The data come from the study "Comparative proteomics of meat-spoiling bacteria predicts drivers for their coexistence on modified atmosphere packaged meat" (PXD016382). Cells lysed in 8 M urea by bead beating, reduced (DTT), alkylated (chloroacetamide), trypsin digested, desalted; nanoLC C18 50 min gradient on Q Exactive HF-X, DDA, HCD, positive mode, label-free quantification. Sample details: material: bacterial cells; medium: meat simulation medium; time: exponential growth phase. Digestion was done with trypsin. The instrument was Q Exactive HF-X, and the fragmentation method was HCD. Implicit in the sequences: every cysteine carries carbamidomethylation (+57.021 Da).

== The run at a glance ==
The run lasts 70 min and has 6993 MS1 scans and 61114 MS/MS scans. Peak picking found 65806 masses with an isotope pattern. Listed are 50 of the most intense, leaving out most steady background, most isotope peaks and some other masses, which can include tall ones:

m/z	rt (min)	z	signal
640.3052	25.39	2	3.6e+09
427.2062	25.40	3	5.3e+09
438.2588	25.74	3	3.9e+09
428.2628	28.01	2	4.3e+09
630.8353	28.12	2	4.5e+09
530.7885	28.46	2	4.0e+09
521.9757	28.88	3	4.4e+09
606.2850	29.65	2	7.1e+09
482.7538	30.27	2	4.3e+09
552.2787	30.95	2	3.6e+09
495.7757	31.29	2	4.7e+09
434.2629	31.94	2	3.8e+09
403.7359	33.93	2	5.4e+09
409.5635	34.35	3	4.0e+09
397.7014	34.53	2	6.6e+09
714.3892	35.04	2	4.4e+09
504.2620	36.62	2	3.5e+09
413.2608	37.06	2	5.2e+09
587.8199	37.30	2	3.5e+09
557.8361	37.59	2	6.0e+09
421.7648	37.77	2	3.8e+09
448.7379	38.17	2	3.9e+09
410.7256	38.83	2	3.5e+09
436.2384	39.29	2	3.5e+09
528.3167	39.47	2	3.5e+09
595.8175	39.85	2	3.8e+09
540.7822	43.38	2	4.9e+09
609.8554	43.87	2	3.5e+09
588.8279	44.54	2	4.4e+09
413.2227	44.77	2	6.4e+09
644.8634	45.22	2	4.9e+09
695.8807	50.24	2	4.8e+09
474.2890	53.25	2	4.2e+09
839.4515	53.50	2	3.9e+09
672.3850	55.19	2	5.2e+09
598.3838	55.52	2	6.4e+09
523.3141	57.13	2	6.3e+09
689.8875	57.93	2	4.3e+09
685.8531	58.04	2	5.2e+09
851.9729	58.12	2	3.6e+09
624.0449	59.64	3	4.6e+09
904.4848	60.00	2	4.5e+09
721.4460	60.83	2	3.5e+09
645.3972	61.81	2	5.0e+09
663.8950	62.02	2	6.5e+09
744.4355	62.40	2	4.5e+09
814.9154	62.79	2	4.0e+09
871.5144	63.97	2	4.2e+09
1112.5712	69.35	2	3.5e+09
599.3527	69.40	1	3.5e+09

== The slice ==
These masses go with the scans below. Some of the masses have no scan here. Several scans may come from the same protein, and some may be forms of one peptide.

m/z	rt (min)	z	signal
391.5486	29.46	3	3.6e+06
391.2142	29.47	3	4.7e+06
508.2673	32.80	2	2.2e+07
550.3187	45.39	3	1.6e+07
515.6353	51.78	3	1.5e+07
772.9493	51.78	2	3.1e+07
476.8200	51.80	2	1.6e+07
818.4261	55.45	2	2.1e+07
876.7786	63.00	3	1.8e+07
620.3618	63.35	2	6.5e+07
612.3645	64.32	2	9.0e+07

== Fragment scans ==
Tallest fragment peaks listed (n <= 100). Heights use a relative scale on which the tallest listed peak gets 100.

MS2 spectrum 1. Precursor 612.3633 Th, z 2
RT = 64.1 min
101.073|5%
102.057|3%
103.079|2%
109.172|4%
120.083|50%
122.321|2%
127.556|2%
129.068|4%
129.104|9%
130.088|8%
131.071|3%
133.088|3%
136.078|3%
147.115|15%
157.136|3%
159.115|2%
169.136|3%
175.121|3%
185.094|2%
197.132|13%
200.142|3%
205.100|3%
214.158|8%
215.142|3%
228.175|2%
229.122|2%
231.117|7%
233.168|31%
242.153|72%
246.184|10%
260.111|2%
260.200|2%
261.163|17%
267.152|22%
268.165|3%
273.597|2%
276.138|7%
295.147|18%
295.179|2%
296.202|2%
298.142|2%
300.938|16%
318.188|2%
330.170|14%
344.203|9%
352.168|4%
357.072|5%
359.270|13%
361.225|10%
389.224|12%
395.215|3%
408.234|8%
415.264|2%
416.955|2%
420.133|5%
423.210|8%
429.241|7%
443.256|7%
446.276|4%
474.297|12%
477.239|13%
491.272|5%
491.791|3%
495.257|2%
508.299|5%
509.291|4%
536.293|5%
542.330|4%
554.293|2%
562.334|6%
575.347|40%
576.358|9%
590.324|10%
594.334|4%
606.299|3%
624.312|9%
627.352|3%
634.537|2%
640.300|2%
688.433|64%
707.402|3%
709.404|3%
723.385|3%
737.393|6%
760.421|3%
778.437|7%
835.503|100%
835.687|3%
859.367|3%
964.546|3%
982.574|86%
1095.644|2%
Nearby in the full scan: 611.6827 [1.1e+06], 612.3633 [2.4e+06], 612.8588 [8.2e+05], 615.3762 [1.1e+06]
Peak labels: y7 at 835.503, y8 at 982.574, b3 at 242.153, y6 at 688.433, immonium F at 120.083, y5 at 575.347, internal-IF-CO at 233.168, internal-FF-CO at 267.152, internal-FF at 295.147, internal-IF at 261.163, y1 at 147.115, internal-ITD at 330.170, y3 at 359.270, internal-IT-H2O at 197.132, internal-FITD at 477.239, y4 at 474.297, b4 at 389.224, a4 at 361.225, y2 at 246.184, y1-H2O at 129.104, internal-IFF at 408.234, y1-NH3 at 130.088, a3 at 214.158, internal-TDLV at 429.241, internal-ITDL at 443.256, a5 at 508.299, a2 at 101.073, b5 at 536.293, b2 at 129.068, internal-IT at 215.142, y8^2 at 491.791, y2-H2O at 228.175, internal-DL at 229.122
Leading candidate: GAIFFITDLVK
Confidence: almost certain, 99%
Competing matches: nothing close
From: Hypoxanthine phosphoribosyltransferase (hpt, A0A2R8A3R4)

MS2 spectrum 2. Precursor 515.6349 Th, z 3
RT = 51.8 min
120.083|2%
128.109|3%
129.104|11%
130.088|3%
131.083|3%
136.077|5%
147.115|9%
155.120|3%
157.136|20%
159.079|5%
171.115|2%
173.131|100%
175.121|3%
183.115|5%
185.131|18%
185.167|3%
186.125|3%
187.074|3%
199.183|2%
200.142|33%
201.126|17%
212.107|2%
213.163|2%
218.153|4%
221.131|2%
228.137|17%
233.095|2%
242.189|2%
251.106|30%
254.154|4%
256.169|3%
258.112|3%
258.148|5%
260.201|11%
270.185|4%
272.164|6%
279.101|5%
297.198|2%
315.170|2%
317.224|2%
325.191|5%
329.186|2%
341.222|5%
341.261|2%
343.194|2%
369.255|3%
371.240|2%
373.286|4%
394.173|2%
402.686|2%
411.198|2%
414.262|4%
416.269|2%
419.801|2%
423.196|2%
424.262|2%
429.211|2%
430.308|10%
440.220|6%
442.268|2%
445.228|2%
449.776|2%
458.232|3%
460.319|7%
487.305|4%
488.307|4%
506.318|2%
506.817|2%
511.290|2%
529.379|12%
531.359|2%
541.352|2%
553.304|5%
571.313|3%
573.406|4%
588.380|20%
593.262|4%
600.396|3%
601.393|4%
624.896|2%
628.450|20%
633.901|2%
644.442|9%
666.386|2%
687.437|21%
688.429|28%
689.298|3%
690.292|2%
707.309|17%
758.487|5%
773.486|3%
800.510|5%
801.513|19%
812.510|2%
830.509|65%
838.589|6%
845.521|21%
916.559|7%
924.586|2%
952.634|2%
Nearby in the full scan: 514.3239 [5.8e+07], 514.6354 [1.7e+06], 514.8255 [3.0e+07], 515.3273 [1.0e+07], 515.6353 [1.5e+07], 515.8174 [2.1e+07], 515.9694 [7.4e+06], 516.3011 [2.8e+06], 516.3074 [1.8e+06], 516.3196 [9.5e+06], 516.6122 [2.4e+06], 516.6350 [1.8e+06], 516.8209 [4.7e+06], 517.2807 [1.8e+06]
Peak labels: a2 at 251.106, y6 at 628.450, b6 at 707.309, y5 at 529.379, y2 at 260.201, y1-H2O at 129.104, y4 at 430.308, y1 at 147.115, y8 at 838.589, b2 at 279.101, immonium Y at 136.077, b5 at 593.262, y3 at 373.286, y1-NH3 at 130.088, b6-H2O at 689.298, b7-NH3^2 at 394.173, y12^2 at 633.901, y9 at 952.634, y12-H2O^2 at 624.896, y8^2 at 419.801, y2-H2O at 242.189, b7^2 at 402.686
Leading candidate: DYEGKNPLVVGILK
Confidence: almost certain, 99%
Competing matches: nothing close
From: Hypoxanthine phosphoribosyltransferase (hpt, A0A2R8A3R4)
Likely interfering peptide: SIGEAISILK/2 at m/z 515.82, with b2 at 201.126, b3 at 258.148, b5 at 458.232, y4 at 460.319, b6 at 571.313, y5 at 573.406, y6 at 644.442, y7 at 773.486, y8 at 830.509

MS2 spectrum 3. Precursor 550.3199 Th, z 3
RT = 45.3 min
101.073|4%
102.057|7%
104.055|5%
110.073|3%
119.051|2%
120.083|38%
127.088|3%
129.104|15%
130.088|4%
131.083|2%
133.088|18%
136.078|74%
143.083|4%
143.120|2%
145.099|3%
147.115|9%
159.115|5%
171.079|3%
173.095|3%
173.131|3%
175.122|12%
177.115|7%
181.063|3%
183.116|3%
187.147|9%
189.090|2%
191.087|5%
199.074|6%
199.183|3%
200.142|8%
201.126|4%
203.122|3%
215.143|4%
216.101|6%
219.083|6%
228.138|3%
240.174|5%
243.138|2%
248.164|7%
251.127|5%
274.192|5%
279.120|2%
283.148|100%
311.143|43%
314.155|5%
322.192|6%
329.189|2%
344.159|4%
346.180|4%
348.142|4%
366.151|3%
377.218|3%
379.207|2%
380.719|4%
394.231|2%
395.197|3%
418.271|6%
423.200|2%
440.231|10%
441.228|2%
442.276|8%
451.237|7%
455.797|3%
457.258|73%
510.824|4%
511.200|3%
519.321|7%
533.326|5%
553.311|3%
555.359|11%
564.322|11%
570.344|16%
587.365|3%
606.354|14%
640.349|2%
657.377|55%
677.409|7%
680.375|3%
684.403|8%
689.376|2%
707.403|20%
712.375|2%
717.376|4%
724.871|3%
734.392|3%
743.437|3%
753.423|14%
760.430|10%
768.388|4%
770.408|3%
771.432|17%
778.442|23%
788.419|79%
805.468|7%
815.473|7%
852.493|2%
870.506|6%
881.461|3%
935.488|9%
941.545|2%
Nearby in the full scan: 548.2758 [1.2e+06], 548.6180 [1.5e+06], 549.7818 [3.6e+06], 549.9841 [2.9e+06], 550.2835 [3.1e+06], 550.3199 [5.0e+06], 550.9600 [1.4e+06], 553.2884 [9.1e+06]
Peak labels: none made
Leading candidate: not identified

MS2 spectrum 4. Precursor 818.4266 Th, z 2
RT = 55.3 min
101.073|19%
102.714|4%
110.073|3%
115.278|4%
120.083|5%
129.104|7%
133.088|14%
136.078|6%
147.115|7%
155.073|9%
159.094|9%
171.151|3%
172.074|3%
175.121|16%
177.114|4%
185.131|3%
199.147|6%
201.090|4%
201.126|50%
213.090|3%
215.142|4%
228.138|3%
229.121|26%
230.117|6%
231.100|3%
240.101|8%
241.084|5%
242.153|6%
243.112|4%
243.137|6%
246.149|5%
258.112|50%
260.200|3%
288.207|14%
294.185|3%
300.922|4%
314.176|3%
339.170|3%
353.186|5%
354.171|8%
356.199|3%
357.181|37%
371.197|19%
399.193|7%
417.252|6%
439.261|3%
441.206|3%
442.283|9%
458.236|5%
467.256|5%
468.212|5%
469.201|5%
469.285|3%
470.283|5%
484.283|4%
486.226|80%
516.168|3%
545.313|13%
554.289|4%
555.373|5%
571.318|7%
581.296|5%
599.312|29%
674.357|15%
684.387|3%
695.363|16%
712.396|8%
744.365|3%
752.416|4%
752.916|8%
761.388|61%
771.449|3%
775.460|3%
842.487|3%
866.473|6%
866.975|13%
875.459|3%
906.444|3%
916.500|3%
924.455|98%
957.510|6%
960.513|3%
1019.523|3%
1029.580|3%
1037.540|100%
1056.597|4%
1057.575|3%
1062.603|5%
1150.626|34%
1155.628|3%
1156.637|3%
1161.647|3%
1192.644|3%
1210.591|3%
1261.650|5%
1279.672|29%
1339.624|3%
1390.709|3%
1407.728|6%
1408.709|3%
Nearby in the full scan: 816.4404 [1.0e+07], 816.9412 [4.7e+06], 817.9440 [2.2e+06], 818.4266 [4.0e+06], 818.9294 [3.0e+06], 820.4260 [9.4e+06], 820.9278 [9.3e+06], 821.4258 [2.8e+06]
Peak labels: y8 at 1037.540, y7 at 924.455, b4 at 486.226, y6 at 761.388, a2 at 201.126, internal-QE at 258.112, b3 at 357.181, y9 at 1150.626, b5 at 599.312, y10 at 1279.672, b2 at 229.121, internal-IQE at 371.197, immonium Q at 101.073, y1 at 175.121, y5 at 674.357, y2 at 288.207, y4 at 545.313, internal-QE-H2O at 240.101, b6 at 712.396, a5 at 571.318, internal-IQ at 242.153, y11 at 1407.728, internal-EI at 243.137, internal-QE-CO at 230.117, y3 at 417.252, immonium Y at 136.078, b4-NH3 at 469.201, b4-H2O at 468.212, internal-IQE-H2O at 353.186, y10-H2O at 1261.650, b5-H2O at 581.296, internal-EI-CO at 215.142, internal-IQEI at 484.283, y8-H2O at 1019.523, y11-NH3 at 1390.709, y6-NH3 at 744.365, b7 at 875.459, b3-H2O at 339.170, y7-H2O at 906.444
Leading candidate: DIQEILYSEQELR
Confidence: almost certain, 99%
Competing matches: nothing close
From: Hypoxanthine phosphoribosyltransferase (hpt, A0A2R8A3R4)

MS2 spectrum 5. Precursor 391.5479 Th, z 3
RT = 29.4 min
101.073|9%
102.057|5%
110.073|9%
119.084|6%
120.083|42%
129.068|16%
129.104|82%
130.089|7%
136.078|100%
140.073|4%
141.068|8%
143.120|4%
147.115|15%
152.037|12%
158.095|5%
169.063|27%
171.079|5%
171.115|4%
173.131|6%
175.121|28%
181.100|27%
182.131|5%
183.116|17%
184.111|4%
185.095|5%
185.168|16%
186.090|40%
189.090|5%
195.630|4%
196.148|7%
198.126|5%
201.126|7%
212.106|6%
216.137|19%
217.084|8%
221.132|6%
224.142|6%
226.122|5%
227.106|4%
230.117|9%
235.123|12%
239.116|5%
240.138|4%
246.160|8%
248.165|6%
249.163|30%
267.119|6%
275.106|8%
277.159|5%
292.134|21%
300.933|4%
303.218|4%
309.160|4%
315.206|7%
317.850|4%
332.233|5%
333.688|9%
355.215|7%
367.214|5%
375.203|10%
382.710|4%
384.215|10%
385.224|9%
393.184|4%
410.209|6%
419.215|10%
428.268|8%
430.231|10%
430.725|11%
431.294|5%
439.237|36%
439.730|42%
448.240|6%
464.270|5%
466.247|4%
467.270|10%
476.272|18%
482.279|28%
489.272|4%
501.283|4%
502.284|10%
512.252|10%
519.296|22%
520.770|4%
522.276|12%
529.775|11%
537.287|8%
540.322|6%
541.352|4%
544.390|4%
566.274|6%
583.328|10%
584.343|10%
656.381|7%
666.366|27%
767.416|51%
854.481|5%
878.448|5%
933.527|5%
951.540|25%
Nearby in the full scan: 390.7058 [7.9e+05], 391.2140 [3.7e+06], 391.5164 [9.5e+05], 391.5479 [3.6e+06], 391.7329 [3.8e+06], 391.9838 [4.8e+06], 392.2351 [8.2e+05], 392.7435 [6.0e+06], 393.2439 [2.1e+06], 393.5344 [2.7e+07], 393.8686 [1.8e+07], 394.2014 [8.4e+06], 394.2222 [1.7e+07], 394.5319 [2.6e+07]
Peak labels: immonium Y at 136.078, y6 at 767.416, y7-NH3^2 at 439.730, immonium F at 120.083, y7-H2O^2 at 439.237, a2 at 249.163, y1 at 175.121, y5 at 666.366, y4 at 519.296, y8^2 at 529.775, y4-H2O isotope at 502.284, y6-H2O^2 at 375.203, y6^2 at 384.215, immonium Q at 101.073, y5^2 at 333.688, y7^2 at 448.240, immonium E at 102.057, y1-NH3 at 158.095, b2 at 277.159, y7-NH3 at 878.448, y2 at 303.218, y4-H2O at 501.283, y8-H2O^2 at 520.770, y3^2 at 195.630, internal-YQT at 393.184
Leading candidate: IYQTFESKR selected as M+1
Confidence: almost certain, 99%
Competing matches: nothing close
From: Methyltransferase (CKN69_13085, A0A4V3IZP1)

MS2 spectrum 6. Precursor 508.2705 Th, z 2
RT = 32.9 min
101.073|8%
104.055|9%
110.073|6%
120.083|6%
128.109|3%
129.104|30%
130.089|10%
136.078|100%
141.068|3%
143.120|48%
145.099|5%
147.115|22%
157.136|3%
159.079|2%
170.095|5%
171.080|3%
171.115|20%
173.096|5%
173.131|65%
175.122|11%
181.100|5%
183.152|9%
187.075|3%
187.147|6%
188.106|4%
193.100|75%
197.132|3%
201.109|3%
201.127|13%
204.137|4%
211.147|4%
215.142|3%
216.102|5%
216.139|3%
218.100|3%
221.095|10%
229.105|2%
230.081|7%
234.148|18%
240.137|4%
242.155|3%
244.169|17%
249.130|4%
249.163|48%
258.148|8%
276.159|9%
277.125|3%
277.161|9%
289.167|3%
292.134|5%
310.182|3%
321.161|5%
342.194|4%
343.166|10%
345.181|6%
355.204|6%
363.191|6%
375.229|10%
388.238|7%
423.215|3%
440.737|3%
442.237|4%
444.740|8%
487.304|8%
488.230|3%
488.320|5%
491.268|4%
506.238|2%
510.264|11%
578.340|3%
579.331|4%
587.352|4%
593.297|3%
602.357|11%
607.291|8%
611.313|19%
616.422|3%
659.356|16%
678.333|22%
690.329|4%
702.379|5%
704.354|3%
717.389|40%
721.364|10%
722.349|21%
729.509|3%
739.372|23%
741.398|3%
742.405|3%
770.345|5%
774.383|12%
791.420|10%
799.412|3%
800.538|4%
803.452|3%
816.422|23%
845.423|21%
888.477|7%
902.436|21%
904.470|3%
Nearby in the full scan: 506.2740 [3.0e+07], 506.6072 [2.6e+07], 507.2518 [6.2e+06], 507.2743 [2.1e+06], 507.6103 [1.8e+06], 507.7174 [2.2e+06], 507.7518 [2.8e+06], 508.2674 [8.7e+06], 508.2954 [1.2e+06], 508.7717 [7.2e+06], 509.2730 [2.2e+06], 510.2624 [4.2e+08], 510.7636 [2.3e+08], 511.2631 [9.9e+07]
Peak labels: immonium Y at 136.078, a2 at 249.163, y1-H2O at 129.104, y6 at 739.372, y1 at 147.115, y6-NH3 at 722.349, y7 at 902.436, y5 at 611.313, y2 at 234.148, y4 at 510.264, y1-NH3 at 130.089, y6-H2O at 721.364, b2 at 277.161, immonium Q at 101.073, immonium F at 120.083, y3 at 363.191, y3-H2O at 345.181, y2-H2O at 216.139, y5-H2O at 593.297
Leading candidate: IYQTFESK
Confidence: highly likely, 90%
Competing matches: nothing close
From: Methyltransferase (CKN69_13085, A0A4V3IZP1)

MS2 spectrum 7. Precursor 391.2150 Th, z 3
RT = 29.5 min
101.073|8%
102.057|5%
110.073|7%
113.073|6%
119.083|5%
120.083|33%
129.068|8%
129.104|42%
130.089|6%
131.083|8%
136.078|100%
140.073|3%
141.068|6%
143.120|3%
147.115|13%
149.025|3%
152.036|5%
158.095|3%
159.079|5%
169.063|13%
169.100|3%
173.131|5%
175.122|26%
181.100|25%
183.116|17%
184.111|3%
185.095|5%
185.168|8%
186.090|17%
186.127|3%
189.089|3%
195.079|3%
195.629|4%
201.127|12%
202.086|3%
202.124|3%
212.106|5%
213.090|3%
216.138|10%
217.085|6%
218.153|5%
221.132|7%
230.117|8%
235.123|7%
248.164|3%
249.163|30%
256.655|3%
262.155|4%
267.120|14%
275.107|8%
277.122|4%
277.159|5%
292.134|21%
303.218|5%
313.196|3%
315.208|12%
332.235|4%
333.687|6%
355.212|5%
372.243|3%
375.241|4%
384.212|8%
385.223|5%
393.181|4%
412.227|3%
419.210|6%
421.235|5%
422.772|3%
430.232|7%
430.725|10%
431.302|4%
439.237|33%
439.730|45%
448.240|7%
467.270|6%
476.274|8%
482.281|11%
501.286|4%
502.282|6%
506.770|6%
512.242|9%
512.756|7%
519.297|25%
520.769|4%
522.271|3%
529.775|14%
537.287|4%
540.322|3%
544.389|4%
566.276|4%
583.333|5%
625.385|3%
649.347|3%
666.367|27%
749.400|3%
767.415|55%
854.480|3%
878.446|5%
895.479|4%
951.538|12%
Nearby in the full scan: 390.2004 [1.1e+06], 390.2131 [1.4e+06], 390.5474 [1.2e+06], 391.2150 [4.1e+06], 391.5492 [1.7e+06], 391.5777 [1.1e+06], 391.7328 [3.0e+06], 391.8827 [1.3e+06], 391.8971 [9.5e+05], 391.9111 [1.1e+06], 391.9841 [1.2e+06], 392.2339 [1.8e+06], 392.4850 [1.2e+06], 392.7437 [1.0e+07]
Compared with scan 6, this peptide measures about 156.10 Da heavier. Shared peaks include that scan's b2. Moved by the same mass: that scan's y1 to 303.218 (y2 here), y3 to 519.297 (y4 here), y4 to 666.367 (y5 here), y5 to 767.415 (y6 here), y6 to 895.479 (y7 here).
Peak labels: immonium Y at 136.078, y6 at 767.415, y7-NH3^2 at 439.730, y7-H2O^2 at 439.237, immonium F at 120.083, a2 at 249.163, y5 at 666.367, y1 at 175.122, y4 at 519.297, internal-YQ at 292.134, y8^2 at 529.775, internal-SK at 216.138, internal-QT at 230.117, immonium Q at 101.073, y6^2 at 384.212, y7^2 at 448.240, internal-ES at 217.085, y5^2 at 333.687, internal-QT-H2O at 212.106, y7-NH3 at 878.446, b2 at 277.159, y2 at 303.218, immonium E at 102.057, y8-H2O^2 at 520.769, y4-H2O at 501.286, y7 at 895.479, y3^2 at 195.629, internal-YQT at 393.181, internal-FE at 277.122, y1-NH3 at 158.095, y6-H2O at 749.400, y3-H2O at 372.243, internal-ES-CO at 189.089
Leading candidate: IYQTFESKR
Confidence: almost certain, 99%
Competing matches: nothing close
From: Methyltransferase (CKN69_13085, A0A4V3IZP1)
Likely interfering peptide: GQVLSKPGTITPHTK/4 at m/z 391.73, with y1 at 147.115, b2 at 186.090, y2 at 248.164, y3 at 385.223, y4 at 482.281, y5 at 583.333, y8 at 854.480, y9 at 951.538

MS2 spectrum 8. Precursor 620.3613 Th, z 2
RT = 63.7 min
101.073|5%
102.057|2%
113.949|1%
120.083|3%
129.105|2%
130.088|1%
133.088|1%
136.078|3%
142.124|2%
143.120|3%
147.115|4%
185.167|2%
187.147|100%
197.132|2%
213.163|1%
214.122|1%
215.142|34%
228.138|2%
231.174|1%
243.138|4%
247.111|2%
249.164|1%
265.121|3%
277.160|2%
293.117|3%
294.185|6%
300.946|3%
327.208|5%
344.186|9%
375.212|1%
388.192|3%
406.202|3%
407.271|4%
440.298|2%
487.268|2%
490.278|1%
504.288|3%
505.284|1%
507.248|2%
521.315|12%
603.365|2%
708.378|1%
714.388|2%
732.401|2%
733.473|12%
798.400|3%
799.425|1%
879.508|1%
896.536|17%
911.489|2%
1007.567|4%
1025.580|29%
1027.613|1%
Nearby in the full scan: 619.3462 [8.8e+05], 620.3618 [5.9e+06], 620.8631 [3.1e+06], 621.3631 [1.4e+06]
Peak labels: a2 at 187.147, b2 at 215.142, y8 at 1025.580, y7 at 896.536, y6 at 733.473, y4 at 521.315, b3 at 344.186, y2 at 294.185, internal-LVN at 327.208, y3 at 407.271, y8-H2O at 1007.567, y1 at 147.115, internal-LE at 243.138, internal-EY at 293.117, internal-LEY at 406.202, internal-EY-CO at 265.121, immonium Y at 136.078, internal-LEY-H2O at 388.192, y4-NH3 at 504.288, immonium F at 120.083, internal-LV-CO at 185.167, b4 at 507.248, b2-H2O at 197.132, immonium E at 102.057, internal-NL at 228.138, y1-H2O at 129.105, y2-NH3 at 277.160, y1-NH3 at 130.088, internal-VN at 214.122, y7-NH3 at 879.508, internal-LV at 213.163
Leading candidate: TLEYLVNLFK
Confidence: almost certain, 99%
Competing matches: nothing close
From: Hypoxanthine phosphoribosyltransferase (hpt, A0A2R8A3R4)

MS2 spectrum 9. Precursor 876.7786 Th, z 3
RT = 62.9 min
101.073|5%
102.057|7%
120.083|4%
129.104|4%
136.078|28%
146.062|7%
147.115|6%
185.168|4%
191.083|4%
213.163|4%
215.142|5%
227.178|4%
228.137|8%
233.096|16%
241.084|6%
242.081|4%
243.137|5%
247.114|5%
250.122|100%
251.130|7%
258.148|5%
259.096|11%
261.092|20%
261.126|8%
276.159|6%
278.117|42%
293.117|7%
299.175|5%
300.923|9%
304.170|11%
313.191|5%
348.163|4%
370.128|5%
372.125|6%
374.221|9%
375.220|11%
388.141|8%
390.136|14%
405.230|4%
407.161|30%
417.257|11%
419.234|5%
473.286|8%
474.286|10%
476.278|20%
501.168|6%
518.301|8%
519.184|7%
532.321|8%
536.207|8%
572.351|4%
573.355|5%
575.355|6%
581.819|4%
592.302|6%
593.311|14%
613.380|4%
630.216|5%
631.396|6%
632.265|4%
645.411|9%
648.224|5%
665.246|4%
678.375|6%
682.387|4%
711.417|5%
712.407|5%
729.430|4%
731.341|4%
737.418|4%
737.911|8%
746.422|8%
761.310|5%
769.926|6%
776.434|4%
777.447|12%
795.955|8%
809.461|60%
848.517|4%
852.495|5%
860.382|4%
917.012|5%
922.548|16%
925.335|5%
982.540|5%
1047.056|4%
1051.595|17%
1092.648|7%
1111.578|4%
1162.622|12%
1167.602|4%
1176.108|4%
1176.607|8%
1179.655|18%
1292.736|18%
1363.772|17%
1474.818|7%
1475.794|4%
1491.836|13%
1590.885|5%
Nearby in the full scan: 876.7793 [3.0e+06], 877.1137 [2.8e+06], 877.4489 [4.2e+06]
Peak labels: a2 at 250.122, y7 at 809.461, b2 at 278.117, b3 at 407.161, immonium Y at 136.078, b2-NH3 at 261.092, y4 at 476.278, y11 at 1292.736, y10 at 1179.655, y12 at 1363.772, y9 at 1051.595, y8 at 922.548, b3-NH3 at 390.136, y13 at 1491.836, y10-NH3 at 1162.622, internal-EE at 259.096, internal-EEE at 388.141, y13^2 at 746.422, internal-VQ at 228.137, b4 at 536.207, y13-NH3^2 at 737.911, y20^2 isotope at 1176.607, y14^2 at 795.955, immonium E at 102.057, internal-YE at 293.117, y13-NH3 at 1474.818, b4-NH3 at 519.184, internal-EE-H2O at 241.084, y5 at 575.355, y2 at 276.159, y1 at 147.115, y14 at 1590.885, y6 at 712.407, y15^2 at 852.495, b5-NH3 at 648.224, internal-QAL at 313.191, internal-EEE-H2O at 370.128, y17^2 at 982.540, y2-H2O at 258.148, internal-VQA at 299.175, internal-EL at 243.137, internal-EL-CO at 215.142, immonium Q at 101.073, y16^2 at 917.012, b7 at 925.335, y19^2 at 1111.578, y7^2 at 405.230, internal-LV at 213.163, y20-NH3^2 at 1167.602, y1-H2O at 129.104, y10-NH3^2 at 581.819, internal-LV-CO at 185.168, y20^2 at 1176.108, y13-H2O^2 at 737.418, y12^2 at 682.387, b5 at 665.246, y18^2 at 1047.056
Leading candidate: NYEEEMELVQALQELPHVTVEK
Confidence: almost certain, 99%
Competing matches: nothing close
From: Methyltransferase (CKN69_13085, A0A4V3IZP1)

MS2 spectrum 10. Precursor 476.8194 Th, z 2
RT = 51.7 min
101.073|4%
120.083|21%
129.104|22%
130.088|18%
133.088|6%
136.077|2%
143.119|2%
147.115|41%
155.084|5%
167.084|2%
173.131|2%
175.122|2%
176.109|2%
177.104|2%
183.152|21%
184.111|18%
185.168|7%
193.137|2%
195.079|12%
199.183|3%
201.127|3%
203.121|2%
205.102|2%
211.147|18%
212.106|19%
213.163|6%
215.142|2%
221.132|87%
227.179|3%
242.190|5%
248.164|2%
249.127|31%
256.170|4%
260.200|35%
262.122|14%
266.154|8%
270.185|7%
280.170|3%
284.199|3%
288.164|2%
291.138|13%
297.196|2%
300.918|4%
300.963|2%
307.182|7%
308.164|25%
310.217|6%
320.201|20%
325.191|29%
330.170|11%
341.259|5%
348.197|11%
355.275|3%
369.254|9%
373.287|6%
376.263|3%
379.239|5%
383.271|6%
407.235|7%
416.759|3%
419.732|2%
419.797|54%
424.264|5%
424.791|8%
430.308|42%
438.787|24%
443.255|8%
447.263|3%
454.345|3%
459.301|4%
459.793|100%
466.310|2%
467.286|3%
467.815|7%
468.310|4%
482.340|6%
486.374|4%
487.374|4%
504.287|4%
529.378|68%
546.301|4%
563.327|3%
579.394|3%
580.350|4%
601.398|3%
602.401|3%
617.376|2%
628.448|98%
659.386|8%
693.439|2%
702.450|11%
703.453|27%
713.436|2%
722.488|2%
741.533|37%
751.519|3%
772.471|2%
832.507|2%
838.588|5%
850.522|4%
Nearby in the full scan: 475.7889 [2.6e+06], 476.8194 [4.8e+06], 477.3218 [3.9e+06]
Relative to scan 2, the neutral mass is about 592.26 Da lighter. Recurring here: that scan's y1, y2, y3, y4, y5, y6, y8 and y8^2.
Peak labels: y6 at 628.448, y5 at 529.378, y8^2 at 419.797, y4 at 430.308, y1 at 147.115, y7 at 741.533, y2 at 260.200, b3 at 325.191, b3-NH3 at 308.164, y1-H2O at 129.104, internal-PL-CO at 183.152, b2 at 212.106, a2 at 184.111, internal-PL at 211.147, y1-NH3 at 130.088, b2-NH3 at 195.079, internal-LVVG at 369.254, b3-H2O at 307.182, precursor-H2O^2 at 467.815, internal-LV-CO at 185.168, b4-NH3 at 407.235, internal-VGI at 270.185, internal-VGIL at 383.271, internal-LV at 213.163, y3 at 373.287, internal-PLV at 310.217, b4 at 424.264, y2-H2O at 242.190, y8 at 838.588, internal-VVG at 256.170, precursor-NH3^2 at 468.310, b6 at 580.350, internal-IL at 227.179, y3-H2O at 355.275, internal-PLVVGI at 579.394, internal-GIL at 284.199, b6-NH3 at 563.327, internal-IL-CO at 199.183, internal-PLVVG at 466.310, a3 at 297.196, b7 at 693.439
Leading candidate: NPLVVGILK
Confidence: almost certain, 99%
Competing matches: nothing close
From: Hypoxanthine phosphoribosyltransferase (hpt, A0A2R8A3R4)

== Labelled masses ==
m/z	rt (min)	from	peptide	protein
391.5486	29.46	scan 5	IYQTFESKR selected as M+1	Methyltransferase (A0A4V3IZP1)
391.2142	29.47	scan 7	IYQTFESKR	Methyltransferase (A0A4V3IZP1)
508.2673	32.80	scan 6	IYQTFESK	Methyltransferase (A0A4V3IZP1)
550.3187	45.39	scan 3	not assigned	-
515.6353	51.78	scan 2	DYEGKNPLVVGILK	hpt
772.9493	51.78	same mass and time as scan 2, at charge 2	DYEGKNPLVVGILK	hpt
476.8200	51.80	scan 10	NPLVVGILK	hpt
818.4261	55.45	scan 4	DIQEILYSEQELR	hpt
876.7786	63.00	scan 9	NYEEEMELVQALQELPHVTVEK	Methyltransferase (A0A4V3IZP1)
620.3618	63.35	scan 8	TLEYLVNLFK	hpt
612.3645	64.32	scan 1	GAIFFITDLVK	hpt

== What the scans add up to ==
- Scans 1, 2, 4, 8 and 10: 5 peptides of Hypoxanthine phosphoribosyltransferase (hpt, A0A2R8A3R4). These scans cover residues 4-16, 29-53 and 106-115 of its 178 residues.
- Scans 5, 6, 7 and 9: 3 peptides of Methyltransferase (CKN69_13085, A0A4V3IZP1). These scans cover residues 172-180 and 199-220 of its 222 residues.